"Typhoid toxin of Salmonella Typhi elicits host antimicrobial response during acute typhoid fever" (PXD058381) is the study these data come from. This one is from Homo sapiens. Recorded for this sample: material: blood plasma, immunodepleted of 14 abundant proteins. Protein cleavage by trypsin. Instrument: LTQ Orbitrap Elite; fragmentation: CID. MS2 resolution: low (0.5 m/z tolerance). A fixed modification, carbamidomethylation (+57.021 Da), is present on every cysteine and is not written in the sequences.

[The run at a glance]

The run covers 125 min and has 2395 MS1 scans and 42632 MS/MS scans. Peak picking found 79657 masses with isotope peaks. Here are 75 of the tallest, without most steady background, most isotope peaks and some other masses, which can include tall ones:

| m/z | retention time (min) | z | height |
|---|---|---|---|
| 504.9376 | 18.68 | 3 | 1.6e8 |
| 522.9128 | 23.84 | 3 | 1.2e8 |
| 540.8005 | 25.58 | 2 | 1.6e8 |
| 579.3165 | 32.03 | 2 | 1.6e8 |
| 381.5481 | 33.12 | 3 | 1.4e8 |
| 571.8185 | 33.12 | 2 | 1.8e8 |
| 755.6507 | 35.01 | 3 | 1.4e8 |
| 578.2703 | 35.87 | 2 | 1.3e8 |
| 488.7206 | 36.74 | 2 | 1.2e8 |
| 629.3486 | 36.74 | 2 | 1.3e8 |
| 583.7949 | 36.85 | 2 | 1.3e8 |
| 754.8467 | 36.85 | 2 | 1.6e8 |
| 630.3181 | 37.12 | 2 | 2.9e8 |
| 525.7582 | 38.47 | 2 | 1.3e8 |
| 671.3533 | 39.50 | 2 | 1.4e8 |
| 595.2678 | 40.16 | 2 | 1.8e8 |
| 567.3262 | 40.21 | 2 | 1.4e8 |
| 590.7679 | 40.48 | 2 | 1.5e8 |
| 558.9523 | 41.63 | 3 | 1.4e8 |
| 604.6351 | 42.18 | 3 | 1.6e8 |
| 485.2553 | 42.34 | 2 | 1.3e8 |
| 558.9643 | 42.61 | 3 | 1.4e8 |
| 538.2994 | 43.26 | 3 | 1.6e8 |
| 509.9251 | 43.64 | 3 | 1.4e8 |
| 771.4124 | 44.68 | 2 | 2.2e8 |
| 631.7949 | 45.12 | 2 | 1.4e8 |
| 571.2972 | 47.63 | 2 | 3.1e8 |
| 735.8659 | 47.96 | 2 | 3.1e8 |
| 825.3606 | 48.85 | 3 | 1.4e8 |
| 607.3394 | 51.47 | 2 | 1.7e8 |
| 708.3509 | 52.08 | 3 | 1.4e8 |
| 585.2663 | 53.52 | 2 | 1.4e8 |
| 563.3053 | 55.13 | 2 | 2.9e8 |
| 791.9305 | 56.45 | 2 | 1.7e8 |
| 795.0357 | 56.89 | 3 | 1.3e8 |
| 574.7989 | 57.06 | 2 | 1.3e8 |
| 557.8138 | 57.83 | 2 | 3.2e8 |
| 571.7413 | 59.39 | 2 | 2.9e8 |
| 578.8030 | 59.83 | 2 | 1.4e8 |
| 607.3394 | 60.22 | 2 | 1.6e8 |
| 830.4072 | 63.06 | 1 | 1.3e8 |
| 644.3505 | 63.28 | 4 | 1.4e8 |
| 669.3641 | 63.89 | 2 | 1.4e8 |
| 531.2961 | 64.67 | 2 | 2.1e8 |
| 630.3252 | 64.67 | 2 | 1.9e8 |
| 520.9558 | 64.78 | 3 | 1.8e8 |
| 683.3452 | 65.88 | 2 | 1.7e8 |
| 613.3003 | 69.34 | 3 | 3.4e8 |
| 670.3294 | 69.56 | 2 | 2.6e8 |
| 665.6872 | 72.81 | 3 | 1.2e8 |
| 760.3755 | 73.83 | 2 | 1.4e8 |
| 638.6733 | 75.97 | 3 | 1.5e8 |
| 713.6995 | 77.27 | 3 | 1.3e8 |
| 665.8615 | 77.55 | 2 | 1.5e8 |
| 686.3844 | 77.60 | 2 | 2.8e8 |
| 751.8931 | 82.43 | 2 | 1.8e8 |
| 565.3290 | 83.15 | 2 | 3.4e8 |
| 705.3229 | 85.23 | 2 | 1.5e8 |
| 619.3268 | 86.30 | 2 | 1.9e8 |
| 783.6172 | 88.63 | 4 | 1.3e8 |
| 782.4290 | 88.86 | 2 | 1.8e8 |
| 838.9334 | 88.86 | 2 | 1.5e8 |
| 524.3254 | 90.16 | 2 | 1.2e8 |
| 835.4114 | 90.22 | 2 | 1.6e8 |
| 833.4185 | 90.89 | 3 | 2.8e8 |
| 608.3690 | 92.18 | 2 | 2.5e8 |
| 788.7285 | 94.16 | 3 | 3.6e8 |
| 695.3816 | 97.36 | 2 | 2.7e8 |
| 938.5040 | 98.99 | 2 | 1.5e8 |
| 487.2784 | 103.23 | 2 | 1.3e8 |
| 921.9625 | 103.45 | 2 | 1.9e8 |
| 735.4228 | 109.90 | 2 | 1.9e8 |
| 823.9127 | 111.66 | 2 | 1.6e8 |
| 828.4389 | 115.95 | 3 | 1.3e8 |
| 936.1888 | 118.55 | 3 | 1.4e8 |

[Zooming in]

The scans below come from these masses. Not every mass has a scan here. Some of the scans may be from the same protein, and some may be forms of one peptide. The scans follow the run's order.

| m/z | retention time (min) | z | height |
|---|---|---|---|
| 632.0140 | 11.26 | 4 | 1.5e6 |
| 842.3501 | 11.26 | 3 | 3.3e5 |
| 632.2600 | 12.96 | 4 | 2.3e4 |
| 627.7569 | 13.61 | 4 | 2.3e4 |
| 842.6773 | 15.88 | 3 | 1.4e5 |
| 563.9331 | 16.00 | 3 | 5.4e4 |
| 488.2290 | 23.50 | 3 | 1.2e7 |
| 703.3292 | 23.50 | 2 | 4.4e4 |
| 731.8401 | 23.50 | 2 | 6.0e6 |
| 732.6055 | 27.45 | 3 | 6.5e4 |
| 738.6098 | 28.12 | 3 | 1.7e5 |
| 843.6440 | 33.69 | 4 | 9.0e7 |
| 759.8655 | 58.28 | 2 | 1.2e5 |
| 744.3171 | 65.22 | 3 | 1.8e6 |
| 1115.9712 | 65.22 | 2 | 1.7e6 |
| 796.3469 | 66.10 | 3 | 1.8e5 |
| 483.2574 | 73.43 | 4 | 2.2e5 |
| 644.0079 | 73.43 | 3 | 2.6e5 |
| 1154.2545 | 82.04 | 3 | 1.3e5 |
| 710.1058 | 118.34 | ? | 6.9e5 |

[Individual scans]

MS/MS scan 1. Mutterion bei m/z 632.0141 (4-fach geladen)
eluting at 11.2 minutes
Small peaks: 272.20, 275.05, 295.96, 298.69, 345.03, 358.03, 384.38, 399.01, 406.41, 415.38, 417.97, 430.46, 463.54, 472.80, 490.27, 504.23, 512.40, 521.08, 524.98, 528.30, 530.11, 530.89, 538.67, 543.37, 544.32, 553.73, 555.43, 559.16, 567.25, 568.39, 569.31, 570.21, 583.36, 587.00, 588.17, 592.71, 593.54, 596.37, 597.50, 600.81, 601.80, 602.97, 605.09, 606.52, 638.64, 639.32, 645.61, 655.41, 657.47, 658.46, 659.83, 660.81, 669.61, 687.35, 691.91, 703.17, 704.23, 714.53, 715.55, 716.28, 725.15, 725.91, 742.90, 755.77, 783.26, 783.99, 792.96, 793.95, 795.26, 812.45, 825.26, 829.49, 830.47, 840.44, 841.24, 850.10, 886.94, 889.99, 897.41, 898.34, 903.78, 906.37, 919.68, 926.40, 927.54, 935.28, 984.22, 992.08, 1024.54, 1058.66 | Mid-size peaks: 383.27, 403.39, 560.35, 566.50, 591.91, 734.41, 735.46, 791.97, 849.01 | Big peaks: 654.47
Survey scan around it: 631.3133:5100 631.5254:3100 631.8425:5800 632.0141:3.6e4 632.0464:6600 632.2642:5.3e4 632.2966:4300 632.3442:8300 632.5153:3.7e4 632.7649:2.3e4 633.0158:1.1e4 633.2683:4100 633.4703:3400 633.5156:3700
Rank 1: RLLCNGDNDCGDQSDEANCRR
Assignment confidence: very high
Annotated peaks:
383.27  b3
384.38  b3 iso1
403.39  y6²⁺
490.27  y12³⁺
504.23  y8²⁺
530.11  b9²⁺
543.37  b4
544.32  b4 iso1
566.50  y14³⁺
568.39  y9²⁺
600.81  b10-H2O²⁺
654.47  y11²⁺
657.47  b5
658.46  b5 iso1
734.41  y12²⁺
791.97  y13²⁺
829.49  b7
849.01  y14²⁺

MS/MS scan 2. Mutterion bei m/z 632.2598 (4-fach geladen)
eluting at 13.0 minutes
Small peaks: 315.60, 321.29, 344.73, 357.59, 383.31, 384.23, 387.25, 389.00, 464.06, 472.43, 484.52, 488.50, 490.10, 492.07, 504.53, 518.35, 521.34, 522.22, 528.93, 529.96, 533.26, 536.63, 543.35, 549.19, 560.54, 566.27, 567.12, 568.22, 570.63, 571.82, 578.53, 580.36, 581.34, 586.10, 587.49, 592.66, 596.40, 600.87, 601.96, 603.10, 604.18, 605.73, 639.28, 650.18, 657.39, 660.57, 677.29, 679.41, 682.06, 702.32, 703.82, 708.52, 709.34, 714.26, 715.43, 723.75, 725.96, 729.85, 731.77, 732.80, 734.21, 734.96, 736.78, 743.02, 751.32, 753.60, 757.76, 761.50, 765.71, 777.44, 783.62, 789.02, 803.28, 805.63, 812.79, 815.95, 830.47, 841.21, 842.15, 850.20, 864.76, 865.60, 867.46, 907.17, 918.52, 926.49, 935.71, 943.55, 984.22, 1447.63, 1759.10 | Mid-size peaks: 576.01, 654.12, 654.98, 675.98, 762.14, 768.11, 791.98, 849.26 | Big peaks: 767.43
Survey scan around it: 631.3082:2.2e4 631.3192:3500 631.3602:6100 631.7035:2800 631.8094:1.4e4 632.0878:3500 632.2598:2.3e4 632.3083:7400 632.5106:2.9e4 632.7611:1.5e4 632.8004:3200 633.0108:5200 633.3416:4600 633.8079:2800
Compared with scan 1, the neutral mass is about 0.98 Da heavier. Shared peaks include scan 1's b3, b4, b5, y8²⁺, y11²⁺, y12²⁺, y13²⁺ and y14²⁺.
Rank 1: RLLCNGDN(deam)DCGDQSDEANCRR
Assignment confidence: low
Could also be: RLLCNGDNDCGDQSDEAN(deam)CRR - very low
Annotated peaks (first sequence):
383.31  b3
384.23  b3 iso1
504.53  y8²⁺
521.34  b9-H2O²⁺
543.35  b4
560.54  y14-H2O³⁺
654.12  y11²⁺
657.39  b5
675.98  y5
714.26  b6
715.43  b6 iso1
734.21  y12²⁺
791.98  y13²⁺
849.26  y14²⁺

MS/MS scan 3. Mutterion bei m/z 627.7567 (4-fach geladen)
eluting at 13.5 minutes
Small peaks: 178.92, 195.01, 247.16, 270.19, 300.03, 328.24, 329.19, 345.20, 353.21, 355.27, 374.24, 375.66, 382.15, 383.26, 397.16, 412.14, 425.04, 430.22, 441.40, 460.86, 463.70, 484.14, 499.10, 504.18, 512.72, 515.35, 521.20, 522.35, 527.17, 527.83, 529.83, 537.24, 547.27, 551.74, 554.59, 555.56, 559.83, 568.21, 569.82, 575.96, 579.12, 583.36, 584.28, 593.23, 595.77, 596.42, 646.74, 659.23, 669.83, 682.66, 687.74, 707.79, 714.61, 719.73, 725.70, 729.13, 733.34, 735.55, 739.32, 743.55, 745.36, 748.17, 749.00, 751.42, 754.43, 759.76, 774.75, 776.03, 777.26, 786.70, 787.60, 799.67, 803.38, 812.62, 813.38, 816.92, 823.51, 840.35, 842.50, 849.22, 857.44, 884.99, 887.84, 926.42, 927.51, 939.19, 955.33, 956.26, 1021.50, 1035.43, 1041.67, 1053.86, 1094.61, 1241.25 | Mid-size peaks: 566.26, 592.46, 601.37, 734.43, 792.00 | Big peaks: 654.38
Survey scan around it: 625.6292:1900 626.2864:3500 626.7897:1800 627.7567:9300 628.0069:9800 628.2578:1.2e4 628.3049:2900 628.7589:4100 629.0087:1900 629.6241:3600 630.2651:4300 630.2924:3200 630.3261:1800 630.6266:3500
Rank 1: no reliable match

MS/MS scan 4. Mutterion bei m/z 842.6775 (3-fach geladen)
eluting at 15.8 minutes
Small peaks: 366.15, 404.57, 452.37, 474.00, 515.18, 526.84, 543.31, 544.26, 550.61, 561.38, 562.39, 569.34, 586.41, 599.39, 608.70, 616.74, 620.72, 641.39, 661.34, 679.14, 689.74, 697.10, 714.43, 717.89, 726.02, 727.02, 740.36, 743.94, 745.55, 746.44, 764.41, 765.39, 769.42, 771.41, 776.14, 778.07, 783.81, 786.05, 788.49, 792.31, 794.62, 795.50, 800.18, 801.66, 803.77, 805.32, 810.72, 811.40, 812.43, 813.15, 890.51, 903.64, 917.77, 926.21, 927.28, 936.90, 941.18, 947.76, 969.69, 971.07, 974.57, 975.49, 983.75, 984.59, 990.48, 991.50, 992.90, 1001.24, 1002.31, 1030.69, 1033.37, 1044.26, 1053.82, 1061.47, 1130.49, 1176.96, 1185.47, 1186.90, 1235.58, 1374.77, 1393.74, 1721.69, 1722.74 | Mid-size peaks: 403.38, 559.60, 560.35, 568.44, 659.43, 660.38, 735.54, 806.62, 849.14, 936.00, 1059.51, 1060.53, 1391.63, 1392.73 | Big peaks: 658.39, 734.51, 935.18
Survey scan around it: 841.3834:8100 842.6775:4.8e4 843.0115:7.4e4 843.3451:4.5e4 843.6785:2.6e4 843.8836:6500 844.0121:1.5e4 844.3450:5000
Compared with scan 1, the neutral mass is about 0.98 Da heavier. Recurring here: scan 1's b4, y6²⁺, y9²⁺, y12²⁺ and y14²⁺.
Rank 1: RLLCN(deam)GDNDCGDQSDEANCRR
Assignment confidence: moderate
Annotated peaks:
366.15  b3-NH3
403.38  y6²⁺
543.31  b4
568.44  y9²⁺
641.39  b5-NH3
658.39  b5
659.43  b5 iso1
734.51  y12²⁺
805.32  y6
812.43  b7-H2O
849.14  y14²⁺
926.21  b16²⁺ or y16-H2O²⁺
935.18  y16²⁺
990.48  y8-NH3
1059.51  b9
1060.53  b9 iso1
1185.47  y20²⁺
1391.63  b12
1392.73  b12 iso1
1721.69  b15

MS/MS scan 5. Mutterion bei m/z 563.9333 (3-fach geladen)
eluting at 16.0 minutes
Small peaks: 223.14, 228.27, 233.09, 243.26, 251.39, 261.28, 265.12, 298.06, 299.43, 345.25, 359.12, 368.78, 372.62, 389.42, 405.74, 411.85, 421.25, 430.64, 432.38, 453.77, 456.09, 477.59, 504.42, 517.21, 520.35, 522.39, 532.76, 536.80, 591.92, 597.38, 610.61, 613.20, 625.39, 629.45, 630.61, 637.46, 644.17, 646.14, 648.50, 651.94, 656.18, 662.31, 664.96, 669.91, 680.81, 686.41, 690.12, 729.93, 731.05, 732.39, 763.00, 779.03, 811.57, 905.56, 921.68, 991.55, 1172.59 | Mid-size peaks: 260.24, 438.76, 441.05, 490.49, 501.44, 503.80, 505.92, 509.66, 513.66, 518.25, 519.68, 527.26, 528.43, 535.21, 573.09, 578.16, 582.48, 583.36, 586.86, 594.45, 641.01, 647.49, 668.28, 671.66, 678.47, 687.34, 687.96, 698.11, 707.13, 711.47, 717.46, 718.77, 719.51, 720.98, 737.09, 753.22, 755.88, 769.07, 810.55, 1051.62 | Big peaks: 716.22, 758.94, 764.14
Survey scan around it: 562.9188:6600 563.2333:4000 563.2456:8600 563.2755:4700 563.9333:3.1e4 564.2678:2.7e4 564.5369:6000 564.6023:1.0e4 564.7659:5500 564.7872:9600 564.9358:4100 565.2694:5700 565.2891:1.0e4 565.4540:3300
Rank 1: YSEKEDKYEEEIK
Assignment confidence: moderate
Annotated peaks:
223.14  a2
243.26  y2-NH3
260.24  y2
389.42  y3
405.74  y6²⁺
441.05  b7²⁺
518.25  y4
522.39  b8²⁺
527.26  y8²⁺
586.86  b9²⁺
591.92  y9²⁺
637.46  b5
647.49  y5
648.50  y5 iso1
656.18  y10²⁺
707.13  b11-H2O²⁺
716.22  b11²⁺
764.14  y12²⁺
810.55  y6
811.57  y6 iso1
1172.59  b9

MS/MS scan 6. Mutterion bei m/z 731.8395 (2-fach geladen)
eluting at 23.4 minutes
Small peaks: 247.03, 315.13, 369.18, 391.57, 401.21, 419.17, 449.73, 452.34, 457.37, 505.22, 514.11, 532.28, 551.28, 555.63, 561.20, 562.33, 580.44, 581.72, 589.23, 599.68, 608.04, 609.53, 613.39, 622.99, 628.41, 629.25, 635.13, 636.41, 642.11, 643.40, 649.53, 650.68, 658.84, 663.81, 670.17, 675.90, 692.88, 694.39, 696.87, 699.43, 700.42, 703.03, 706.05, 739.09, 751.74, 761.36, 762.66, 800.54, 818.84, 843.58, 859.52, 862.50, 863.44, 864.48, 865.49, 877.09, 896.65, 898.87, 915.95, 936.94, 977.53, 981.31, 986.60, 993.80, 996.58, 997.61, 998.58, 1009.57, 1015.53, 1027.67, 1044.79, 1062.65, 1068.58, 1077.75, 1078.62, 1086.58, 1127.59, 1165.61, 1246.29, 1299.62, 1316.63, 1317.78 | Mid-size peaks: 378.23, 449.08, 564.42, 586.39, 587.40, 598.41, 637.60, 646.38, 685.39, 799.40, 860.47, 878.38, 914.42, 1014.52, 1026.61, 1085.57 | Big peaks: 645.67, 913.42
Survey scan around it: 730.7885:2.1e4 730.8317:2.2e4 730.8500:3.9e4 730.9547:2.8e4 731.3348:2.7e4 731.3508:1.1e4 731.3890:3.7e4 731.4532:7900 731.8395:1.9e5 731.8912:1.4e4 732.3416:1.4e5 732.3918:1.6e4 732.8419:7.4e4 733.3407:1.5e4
Rank 1: GDYTLNNVHACAK
Assignment confidence: very high
Annotated peaks:
378.23  y3
419.17  b4-H2O
449.08  y4
457.37  y8²⁺
532.28  b5-H2O
564.42  y10²⁺
586.39  y5
587.40  y5 iso1
645.67  y11²⁺
685.39  y6
761.36  b7-NH3
799.40  y7
800.54  y7 iso1
859.52  b8-H2O
860.47  b8-NH3
913.42  y8
914.42  y8 iso1
996.58  b9-H2O
1009.57  y9-NH3
1014.52  b9
1015.53  b9 iso1
1026.61  y9
1027.67  y9 iso1
1068.58  b10-NH3
1085.57  b10
1086.58  b10 iso1
1127.59  y10
1299.62  b12-NH3
1316.63  b12

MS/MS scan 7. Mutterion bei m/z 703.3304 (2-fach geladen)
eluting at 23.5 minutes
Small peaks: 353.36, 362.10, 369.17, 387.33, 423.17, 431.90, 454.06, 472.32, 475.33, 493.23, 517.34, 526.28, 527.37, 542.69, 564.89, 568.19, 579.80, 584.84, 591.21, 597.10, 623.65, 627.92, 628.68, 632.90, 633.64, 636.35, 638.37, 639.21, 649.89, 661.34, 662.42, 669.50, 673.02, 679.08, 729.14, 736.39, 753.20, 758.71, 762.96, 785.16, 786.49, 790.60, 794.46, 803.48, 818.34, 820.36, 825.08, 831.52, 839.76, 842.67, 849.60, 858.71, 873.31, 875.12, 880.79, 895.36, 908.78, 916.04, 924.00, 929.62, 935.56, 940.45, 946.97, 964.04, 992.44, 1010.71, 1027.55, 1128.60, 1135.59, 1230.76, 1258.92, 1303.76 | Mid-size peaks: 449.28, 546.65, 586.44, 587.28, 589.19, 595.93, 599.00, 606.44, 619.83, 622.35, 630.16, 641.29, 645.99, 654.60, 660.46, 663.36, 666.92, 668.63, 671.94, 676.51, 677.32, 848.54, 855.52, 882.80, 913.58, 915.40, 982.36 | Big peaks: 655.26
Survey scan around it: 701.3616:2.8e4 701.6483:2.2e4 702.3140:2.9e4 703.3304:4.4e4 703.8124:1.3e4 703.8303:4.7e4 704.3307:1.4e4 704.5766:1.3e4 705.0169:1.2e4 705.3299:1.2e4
Relative to scan 6, this peptide measures about 57.02 Da lighter. The two peak together, so the shorter may have broken off the longer in the ion source. Recurring here: that scan's y4, y5 and y8.
Rank 1: DYTLNNVHACAK
Assignment confidence: moderate
Annotated peaks:
362.10  b3-H2O
449.28  y4
475.33  b4-H2O
493.23  b4
586.44  y5
587.28  y5 iso1
803.48  b7-NH3
820.36  b7
913.58  y8
929.62  a8
940.45  b8-NH3

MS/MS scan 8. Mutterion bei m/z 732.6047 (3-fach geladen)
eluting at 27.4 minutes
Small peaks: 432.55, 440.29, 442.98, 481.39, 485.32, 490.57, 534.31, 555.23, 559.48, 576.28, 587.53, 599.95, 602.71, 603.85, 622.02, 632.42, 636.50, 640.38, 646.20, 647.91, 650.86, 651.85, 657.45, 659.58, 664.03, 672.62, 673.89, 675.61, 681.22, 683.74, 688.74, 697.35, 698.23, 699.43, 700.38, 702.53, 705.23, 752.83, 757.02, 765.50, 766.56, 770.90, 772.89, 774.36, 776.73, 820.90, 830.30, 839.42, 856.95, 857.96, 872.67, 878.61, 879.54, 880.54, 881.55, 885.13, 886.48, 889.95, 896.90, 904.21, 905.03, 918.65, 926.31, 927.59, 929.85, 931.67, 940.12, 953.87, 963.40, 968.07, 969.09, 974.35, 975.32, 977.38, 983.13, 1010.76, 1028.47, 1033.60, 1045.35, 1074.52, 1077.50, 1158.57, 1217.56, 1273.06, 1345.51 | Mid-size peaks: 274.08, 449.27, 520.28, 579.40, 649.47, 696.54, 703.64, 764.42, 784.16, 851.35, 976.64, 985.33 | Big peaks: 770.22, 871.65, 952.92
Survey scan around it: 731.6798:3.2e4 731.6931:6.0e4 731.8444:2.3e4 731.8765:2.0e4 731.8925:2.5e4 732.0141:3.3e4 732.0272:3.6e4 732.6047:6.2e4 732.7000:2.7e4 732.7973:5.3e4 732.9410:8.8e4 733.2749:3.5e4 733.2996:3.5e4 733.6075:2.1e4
Rank 1: LLCN(-nh3)GDNDCGDQSDEANCR
Assignment confidence: low
Could also be: LLCNGDN(-nh3)DCGDQSDEANCR - very low
Annotated peaks (first sequence):
449.27  y3
520.28  y4
576.28  y10²⁺
649.47  y5
764.42  y6
765.50  y6 iso1
770.22  b7
770.90  y13²⁺
774.36  b14²⁺
851.35  y7
856.95  y15²⁺
976.64  y17-H2O²⁺
985.33  y17²⁺
1045.35  b9
1217.56  b11
1345.51  b12

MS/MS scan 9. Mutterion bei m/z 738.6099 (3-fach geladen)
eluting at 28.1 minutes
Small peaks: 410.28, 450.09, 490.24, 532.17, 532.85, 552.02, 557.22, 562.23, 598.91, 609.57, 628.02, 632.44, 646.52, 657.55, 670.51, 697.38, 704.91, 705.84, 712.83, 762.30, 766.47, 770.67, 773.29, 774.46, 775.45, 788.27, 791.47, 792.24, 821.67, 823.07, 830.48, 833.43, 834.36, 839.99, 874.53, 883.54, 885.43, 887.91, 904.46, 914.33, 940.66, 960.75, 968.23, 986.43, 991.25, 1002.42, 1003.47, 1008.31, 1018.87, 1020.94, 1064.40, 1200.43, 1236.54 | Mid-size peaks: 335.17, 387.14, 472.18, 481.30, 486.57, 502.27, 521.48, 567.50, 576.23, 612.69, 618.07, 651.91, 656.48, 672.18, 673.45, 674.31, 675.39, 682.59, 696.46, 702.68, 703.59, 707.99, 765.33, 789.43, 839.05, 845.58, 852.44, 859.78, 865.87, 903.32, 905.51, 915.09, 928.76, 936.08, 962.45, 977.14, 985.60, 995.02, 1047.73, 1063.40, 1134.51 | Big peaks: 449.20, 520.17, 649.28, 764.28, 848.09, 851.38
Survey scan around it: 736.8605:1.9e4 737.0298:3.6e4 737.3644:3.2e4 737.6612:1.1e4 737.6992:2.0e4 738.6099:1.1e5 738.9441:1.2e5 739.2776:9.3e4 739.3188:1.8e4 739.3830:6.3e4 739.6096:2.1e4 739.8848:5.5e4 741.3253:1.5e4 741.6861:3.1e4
Rank 1: LLCN(deam)GDNDCGDQSDEANCR
Assignment confidence: high
Annotated peaks:
335.17  y2
387.14  b3
449.20  y3
450.09  y3 iso1
502.27  b4
520.17  y4
532.17  b9²⁺
576.23  y10²⁺
649.28  y5
656.48  y11²⁺
674.31  b6
675.39  b6 iso1
682.59  b12²⁺
764.28  y6
765.33  y6 iso1
788.27  b7
834.36  y7-NH3
839.05  b15-H2O²⁺
848.09  b15²⁺
851.38  y7
852.44  y7 iso1
883.54  b16²⁺
903.32  b8
904.46  b8 iso1
914.33  y16²⁺
1063.40  b9
1064.40  b9 iso1

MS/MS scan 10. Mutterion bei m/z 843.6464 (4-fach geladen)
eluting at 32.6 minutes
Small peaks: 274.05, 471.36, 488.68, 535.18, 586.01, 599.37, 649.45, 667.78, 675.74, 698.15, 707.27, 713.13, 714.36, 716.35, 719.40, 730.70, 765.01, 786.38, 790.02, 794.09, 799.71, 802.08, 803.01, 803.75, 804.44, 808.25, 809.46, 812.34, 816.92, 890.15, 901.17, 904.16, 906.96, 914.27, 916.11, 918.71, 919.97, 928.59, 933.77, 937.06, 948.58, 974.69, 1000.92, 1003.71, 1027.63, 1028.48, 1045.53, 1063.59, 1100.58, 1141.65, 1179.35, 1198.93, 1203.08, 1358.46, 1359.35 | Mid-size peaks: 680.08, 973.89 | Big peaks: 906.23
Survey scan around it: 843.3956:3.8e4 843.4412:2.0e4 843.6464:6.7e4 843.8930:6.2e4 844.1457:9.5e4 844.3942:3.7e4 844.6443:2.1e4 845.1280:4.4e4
Rank 1: unidentified

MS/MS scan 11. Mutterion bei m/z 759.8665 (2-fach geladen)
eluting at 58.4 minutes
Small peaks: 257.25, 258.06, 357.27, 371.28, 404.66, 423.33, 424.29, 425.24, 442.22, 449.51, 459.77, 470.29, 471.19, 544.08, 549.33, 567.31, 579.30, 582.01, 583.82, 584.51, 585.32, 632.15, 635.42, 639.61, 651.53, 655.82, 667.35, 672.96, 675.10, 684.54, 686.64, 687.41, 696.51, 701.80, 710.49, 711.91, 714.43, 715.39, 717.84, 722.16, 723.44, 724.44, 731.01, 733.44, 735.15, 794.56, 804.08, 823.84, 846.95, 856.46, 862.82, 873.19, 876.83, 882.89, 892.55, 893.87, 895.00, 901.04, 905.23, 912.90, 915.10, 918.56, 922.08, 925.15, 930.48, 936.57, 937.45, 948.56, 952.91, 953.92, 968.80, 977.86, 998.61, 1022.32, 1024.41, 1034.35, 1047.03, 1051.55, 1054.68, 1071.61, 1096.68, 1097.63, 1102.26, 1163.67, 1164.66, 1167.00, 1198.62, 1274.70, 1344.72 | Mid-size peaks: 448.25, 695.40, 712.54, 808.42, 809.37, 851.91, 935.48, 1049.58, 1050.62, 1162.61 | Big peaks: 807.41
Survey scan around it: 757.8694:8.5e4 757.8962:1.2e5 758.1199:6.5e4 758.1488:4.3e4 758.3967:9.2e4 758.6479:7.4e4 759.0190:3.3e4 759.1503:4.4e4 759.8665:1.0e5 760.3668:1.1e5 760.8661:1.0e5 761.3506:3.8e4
Rank 1: AGEVINQPMMMAAR
Assignment confidence: very high
Annotated peaks:
258.06  b3
357.27  b4
442.22  a5
448.25  y4
470.29  b5
567.31  b6-NH3
579.30  y5
695.40  b7-NH3
696.51  b7-NH3 iso1
710.49  y6
712.54  b7
807.41  y7
808.42  y7 iso1
935.48  y8
936.57  y8 iso1
1049.58  y9
1050.62  y9 iso1
1071.61  b10
1162.61  y10
1163.67  y10 iso1
1344.72  b13

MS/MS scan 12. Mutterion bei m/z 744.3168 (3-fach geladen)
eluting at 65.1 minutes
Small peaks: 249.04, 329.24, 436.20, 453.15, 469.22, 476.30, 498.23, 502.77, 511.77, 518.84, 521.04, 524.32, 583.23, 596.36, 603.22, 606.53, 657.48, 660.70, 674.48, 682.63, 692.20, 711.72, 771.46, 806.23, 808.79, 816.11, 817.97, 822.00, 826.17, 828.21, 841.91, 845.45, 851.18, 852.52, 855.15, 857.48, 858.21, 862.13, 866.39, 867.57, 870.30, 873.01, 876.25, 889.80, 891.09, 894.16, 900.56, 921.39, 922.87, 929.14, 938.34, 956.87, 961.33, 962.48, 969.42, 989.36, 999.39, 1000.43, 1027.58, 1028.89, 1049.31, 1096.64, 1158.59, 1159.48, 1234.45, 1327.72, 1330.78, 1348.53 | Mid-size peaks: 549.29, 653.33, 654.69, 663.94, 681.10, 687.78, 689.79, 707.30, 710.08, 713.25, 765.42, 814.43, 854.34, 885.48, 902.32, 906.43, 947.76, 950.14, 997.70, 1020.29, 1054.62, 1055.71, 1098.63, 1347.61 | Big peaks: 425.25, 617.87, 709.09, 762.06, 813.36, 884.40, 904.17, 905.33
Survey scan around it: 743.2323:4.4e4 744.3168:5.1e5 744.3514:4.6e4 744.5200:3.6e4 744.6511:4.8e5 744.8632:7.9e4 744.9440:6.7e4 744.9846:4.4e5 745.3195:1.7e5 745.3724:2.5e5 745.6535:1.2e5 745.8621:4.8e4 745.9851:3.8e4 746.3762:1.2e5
Rank 1: CDCICPVGSQGLACEVSYR
Assignment confidence: very high
Annotated peaks:
425.25  y3
436.20  b3
518.84  y9-H2O²⁺
524.32  y4
549.29  b4
617.87  b11²⁺
653.33  y5
663.94  y12²⁺
674.48  b12²⁺
709.09  b5
710.08  b5 iso1
713.25  y13²⁺
762.06  y14²⁺
806.23  b6
813.36  y6
814.43  y6 iso1
841.91  y15²⁺
845.45  b15-H2O²⁺
854.34  b15²⁺
866.39  y7-H2O
884.40  y7
885.48  y7 iso1
904.17  b16²⁺
905.33  b7
906.43  b7 iso1
962.48  b8
1028.89  b18²⁺
1049.31  b9
1054.62  y9
1055.71  y9 iso1
1159.48  b10-H2O
1234.45  b11
1347.61  b12
1348.53  b12 iso1

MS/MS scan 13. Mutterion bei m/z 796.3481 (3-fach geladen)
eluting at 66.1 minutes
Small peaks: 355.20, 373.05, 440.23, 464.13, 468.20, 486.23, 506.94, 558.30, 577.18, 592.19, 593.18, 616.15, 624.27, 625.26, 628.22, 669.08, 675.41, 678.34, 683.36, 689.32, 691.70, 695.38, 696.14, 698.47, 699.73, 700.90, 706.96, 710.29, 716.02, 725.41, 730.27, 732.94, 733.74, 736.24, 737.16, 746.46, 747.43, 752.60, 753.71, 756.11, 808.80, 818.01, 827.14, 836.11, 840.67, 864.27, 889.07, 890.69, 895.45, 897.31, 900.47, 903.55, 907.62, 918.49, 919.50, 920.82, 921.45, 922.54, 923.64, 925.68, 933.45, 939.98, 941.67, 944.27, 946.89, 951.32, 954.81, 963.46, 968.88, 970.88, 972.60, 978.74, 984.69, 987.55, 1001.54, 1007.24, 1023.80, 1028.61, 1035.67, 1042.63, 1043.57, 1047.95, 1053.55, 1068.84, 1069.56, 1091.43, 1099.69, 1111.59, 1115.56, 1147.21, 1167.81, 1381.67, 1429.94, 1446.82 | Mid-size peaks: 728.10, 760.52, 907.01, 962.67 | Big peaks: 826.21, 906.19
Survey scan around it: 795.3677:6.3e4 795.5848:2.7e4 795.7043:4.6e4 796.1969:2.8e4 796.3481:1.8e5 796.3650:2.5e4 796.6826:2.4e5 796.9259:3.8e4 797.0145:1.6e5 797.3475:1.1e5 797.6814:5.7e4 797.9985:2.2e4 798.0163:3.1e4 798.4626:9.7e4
Rank 1: (fo)-CDCICPVGSQGLACEVSYRK
Assignment confidence: high
Annotated peaks:
464.13  b3
577.18  b4
728.10  y13²⁺
737.16  b5
826.21  y15²⁺
906.19  y16²⁺
933.45  b7
962.67  y17²⁺

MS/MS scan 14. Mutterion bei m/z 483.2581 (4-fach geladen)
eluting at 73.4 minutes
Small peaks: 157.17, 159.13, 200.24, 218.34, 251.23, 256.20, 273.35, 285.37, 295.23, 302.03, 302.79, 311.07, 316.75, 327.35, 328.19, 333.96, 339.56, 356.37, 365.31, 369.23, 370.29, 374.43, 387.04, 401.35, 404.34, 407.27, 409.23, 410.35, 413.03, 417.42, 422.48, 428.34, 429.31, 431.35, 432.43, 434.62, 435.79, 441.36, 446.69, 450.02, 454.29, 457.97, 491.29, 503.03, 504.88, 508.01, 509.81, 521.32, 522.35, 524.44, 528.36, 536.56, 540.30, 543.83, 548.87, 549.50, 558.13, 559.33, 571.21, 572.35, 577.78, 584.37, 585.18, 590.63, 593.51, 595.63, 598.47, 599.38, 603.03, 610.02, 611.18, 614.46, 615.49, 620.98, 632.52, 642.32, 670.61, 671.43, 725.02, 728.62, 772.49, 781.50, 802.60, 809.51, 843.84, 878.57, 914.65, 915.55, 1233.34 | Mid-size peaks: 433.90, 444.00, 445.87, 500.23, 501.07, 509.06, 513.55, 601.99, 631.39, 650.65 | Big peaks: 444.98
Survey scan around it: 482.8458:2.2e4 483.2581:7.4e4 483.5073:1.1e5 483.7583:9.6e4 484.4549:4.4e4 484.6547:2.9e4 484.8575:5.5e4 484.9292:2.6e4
Rank 1: AKLGNFPWQAFTSIHGR
Assignment confidence: very high
Annotated peaks:
159.13  immonium W
200.24  b2
295.23  b3-H2O
369.23  y3
409.23  y7²⁺
433.90  y11³⁺
444.98  y8²⁺
457.97  b8²⁺
500.23  y9-H2O²⁺ or y9-NH3²⁺
509.06  y9²⁺
577.78  y15³⁺
601.99  y10²⁺
631.39  b6
632.52  b6 iso1
650.65  y11²⁺
725.02  b13²⁺
809.51  y14²⁺
878.57  b16²⁺
914.65  b8
915.55  b8 iso1

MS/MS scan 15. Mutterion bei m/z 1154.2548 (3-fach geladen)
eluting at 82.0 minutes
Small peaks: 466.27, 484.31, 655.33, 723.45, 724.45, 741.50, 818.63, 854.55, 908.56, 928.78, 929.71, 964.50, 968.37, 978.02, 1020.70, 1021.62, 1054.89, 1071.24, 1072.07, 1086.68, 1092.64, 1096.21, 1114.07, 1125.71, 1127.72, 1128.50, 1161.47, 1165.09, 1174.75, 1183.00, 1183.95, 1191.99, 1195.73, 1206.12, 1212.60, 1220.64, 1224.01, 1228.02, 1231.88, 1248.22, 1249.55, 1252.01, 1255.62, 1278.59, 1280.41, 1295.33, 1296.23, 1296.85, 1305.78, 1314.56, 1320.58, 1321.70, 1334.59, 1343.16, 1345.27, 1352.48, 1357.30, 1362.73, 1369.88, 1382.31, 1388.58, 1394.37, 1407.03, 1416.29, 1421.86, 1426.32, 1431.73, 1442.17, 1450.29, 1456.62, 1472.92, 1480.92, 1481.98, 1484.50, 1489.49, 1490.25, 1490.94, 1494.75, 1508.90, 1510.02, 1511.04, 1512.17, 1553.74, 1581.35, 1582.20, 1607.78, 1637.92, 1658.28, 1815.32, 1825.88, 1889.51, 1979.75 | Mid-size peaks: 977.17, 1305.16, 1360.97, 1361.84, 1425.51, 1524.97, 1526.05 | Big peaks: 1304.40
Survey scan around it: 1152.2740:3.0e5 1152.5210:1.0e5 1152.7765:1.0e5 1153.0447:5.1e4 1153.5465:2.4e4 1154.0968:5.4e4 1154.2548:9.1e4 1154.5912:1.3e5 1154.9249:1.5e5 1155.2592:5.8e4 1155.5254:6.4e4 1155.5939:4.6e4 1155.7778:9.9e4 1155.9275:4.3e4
Rank 1: SVLLAQELPQQLTSPGYPEPYGKGQESSTDIK
Assignment confidence: very high
Annotated peaks:
466.27  b5-H2O
484.31  b5
723.45  b7-H2O
724.45  b7-NH3
741.50  b7
818.63  y15²⁺
854.55  b8
964.50  y9
977.17  y18²⁺
1020.70  y19²⁺
1071.24  y20²⁺
1092.64  y10
1127.72  y21²⁺
1304.40  y24²⁺
1360.97  y25²⁺
1421.86  b13
1425.51  y26²⁺
1489.49  y27²⁺
1508.90  b14
1524.97  y28²⁺
1581.35  y29²⁺
1825.88  b17

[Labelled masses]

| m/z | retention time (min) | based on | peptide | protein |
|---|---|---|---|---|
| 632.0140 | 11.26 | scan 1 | RLLCNGDNDCGDQSDEANCRR | C8B |
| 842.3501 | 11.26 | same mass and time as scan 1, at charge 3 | RLLCNGDNDCGDQSDEANCRR | C8B |
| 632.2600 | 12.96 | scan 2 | RLLCNGDN(deam)DCGDQSDEANCRR (uncertain) | C8B, if the peptide is right |
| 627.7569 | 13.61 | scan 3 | unknown | - |
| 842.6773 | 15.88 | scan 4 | RLLCN(deam)GDNDCGDQSDEANCRR (uncertain) | C8B, if the peptide is right |
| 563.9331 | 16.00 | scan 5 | YSEKEDKYEEEIK (uncertain) | - |
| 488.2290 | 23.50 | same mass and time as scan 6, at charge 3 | GDYTLNNVHACAK | C8B |
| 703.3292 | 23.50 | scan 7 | DYTLNNVHACAK (uncertain) | C8B, if the peptide is right |
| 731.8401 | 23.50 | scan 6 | GDYTLNNVHACAK | C8B |
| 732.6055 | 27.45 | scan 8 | LLCN(-nh3)GDNDCGDQSDEANCR (uncertain) | C8B, if the peptide is right |
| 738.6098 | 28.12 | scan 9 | LLCN(deam)GDNDCGDQSDEANCR | C8B |
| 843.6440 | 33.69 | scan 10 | unknown | - |
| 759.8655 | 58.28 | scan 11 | AGEVINQPMMMAAR | VCL |
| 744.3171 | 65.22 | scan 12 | CDCICPVGSQGLACEVSYR | C8B |
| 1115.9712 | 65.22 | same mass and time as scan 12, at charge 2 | CDCICPVGSQGLACEVSYR | C8B |
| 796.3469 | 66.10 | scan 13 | (fo)-CDCICPVGSQGLACEVSYRK | C8B |
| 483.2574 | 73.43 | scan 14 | AKLGNFPWQAFTSIHGR | C1RL |
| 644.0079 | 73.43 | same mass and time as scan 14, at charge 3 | AKLGNFPWQAFTSIHGR | C1RL |
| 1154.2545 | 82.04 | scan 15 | SVLLAQELPQQLTSPGYPEPYGKGQESSTDIK | C1RL |
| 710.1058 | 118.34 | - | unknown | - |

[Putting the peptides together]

- Scans 1, 6, 9, 12 and 13: 5 peptides of Complement component C8 beta chain (C8B, P07358). These scans cover residues 137-157, 368-380 and 521-540 of its 591 residues. Scans 2, 4, 7 and 8 may belong here too.
- Scans 14 and 15: 2 peptides of Complement C1r subcomponent-like protein (C1RL, Q9NZP8). These scans cover residues 41-72 and 251-267 of its 487 residues.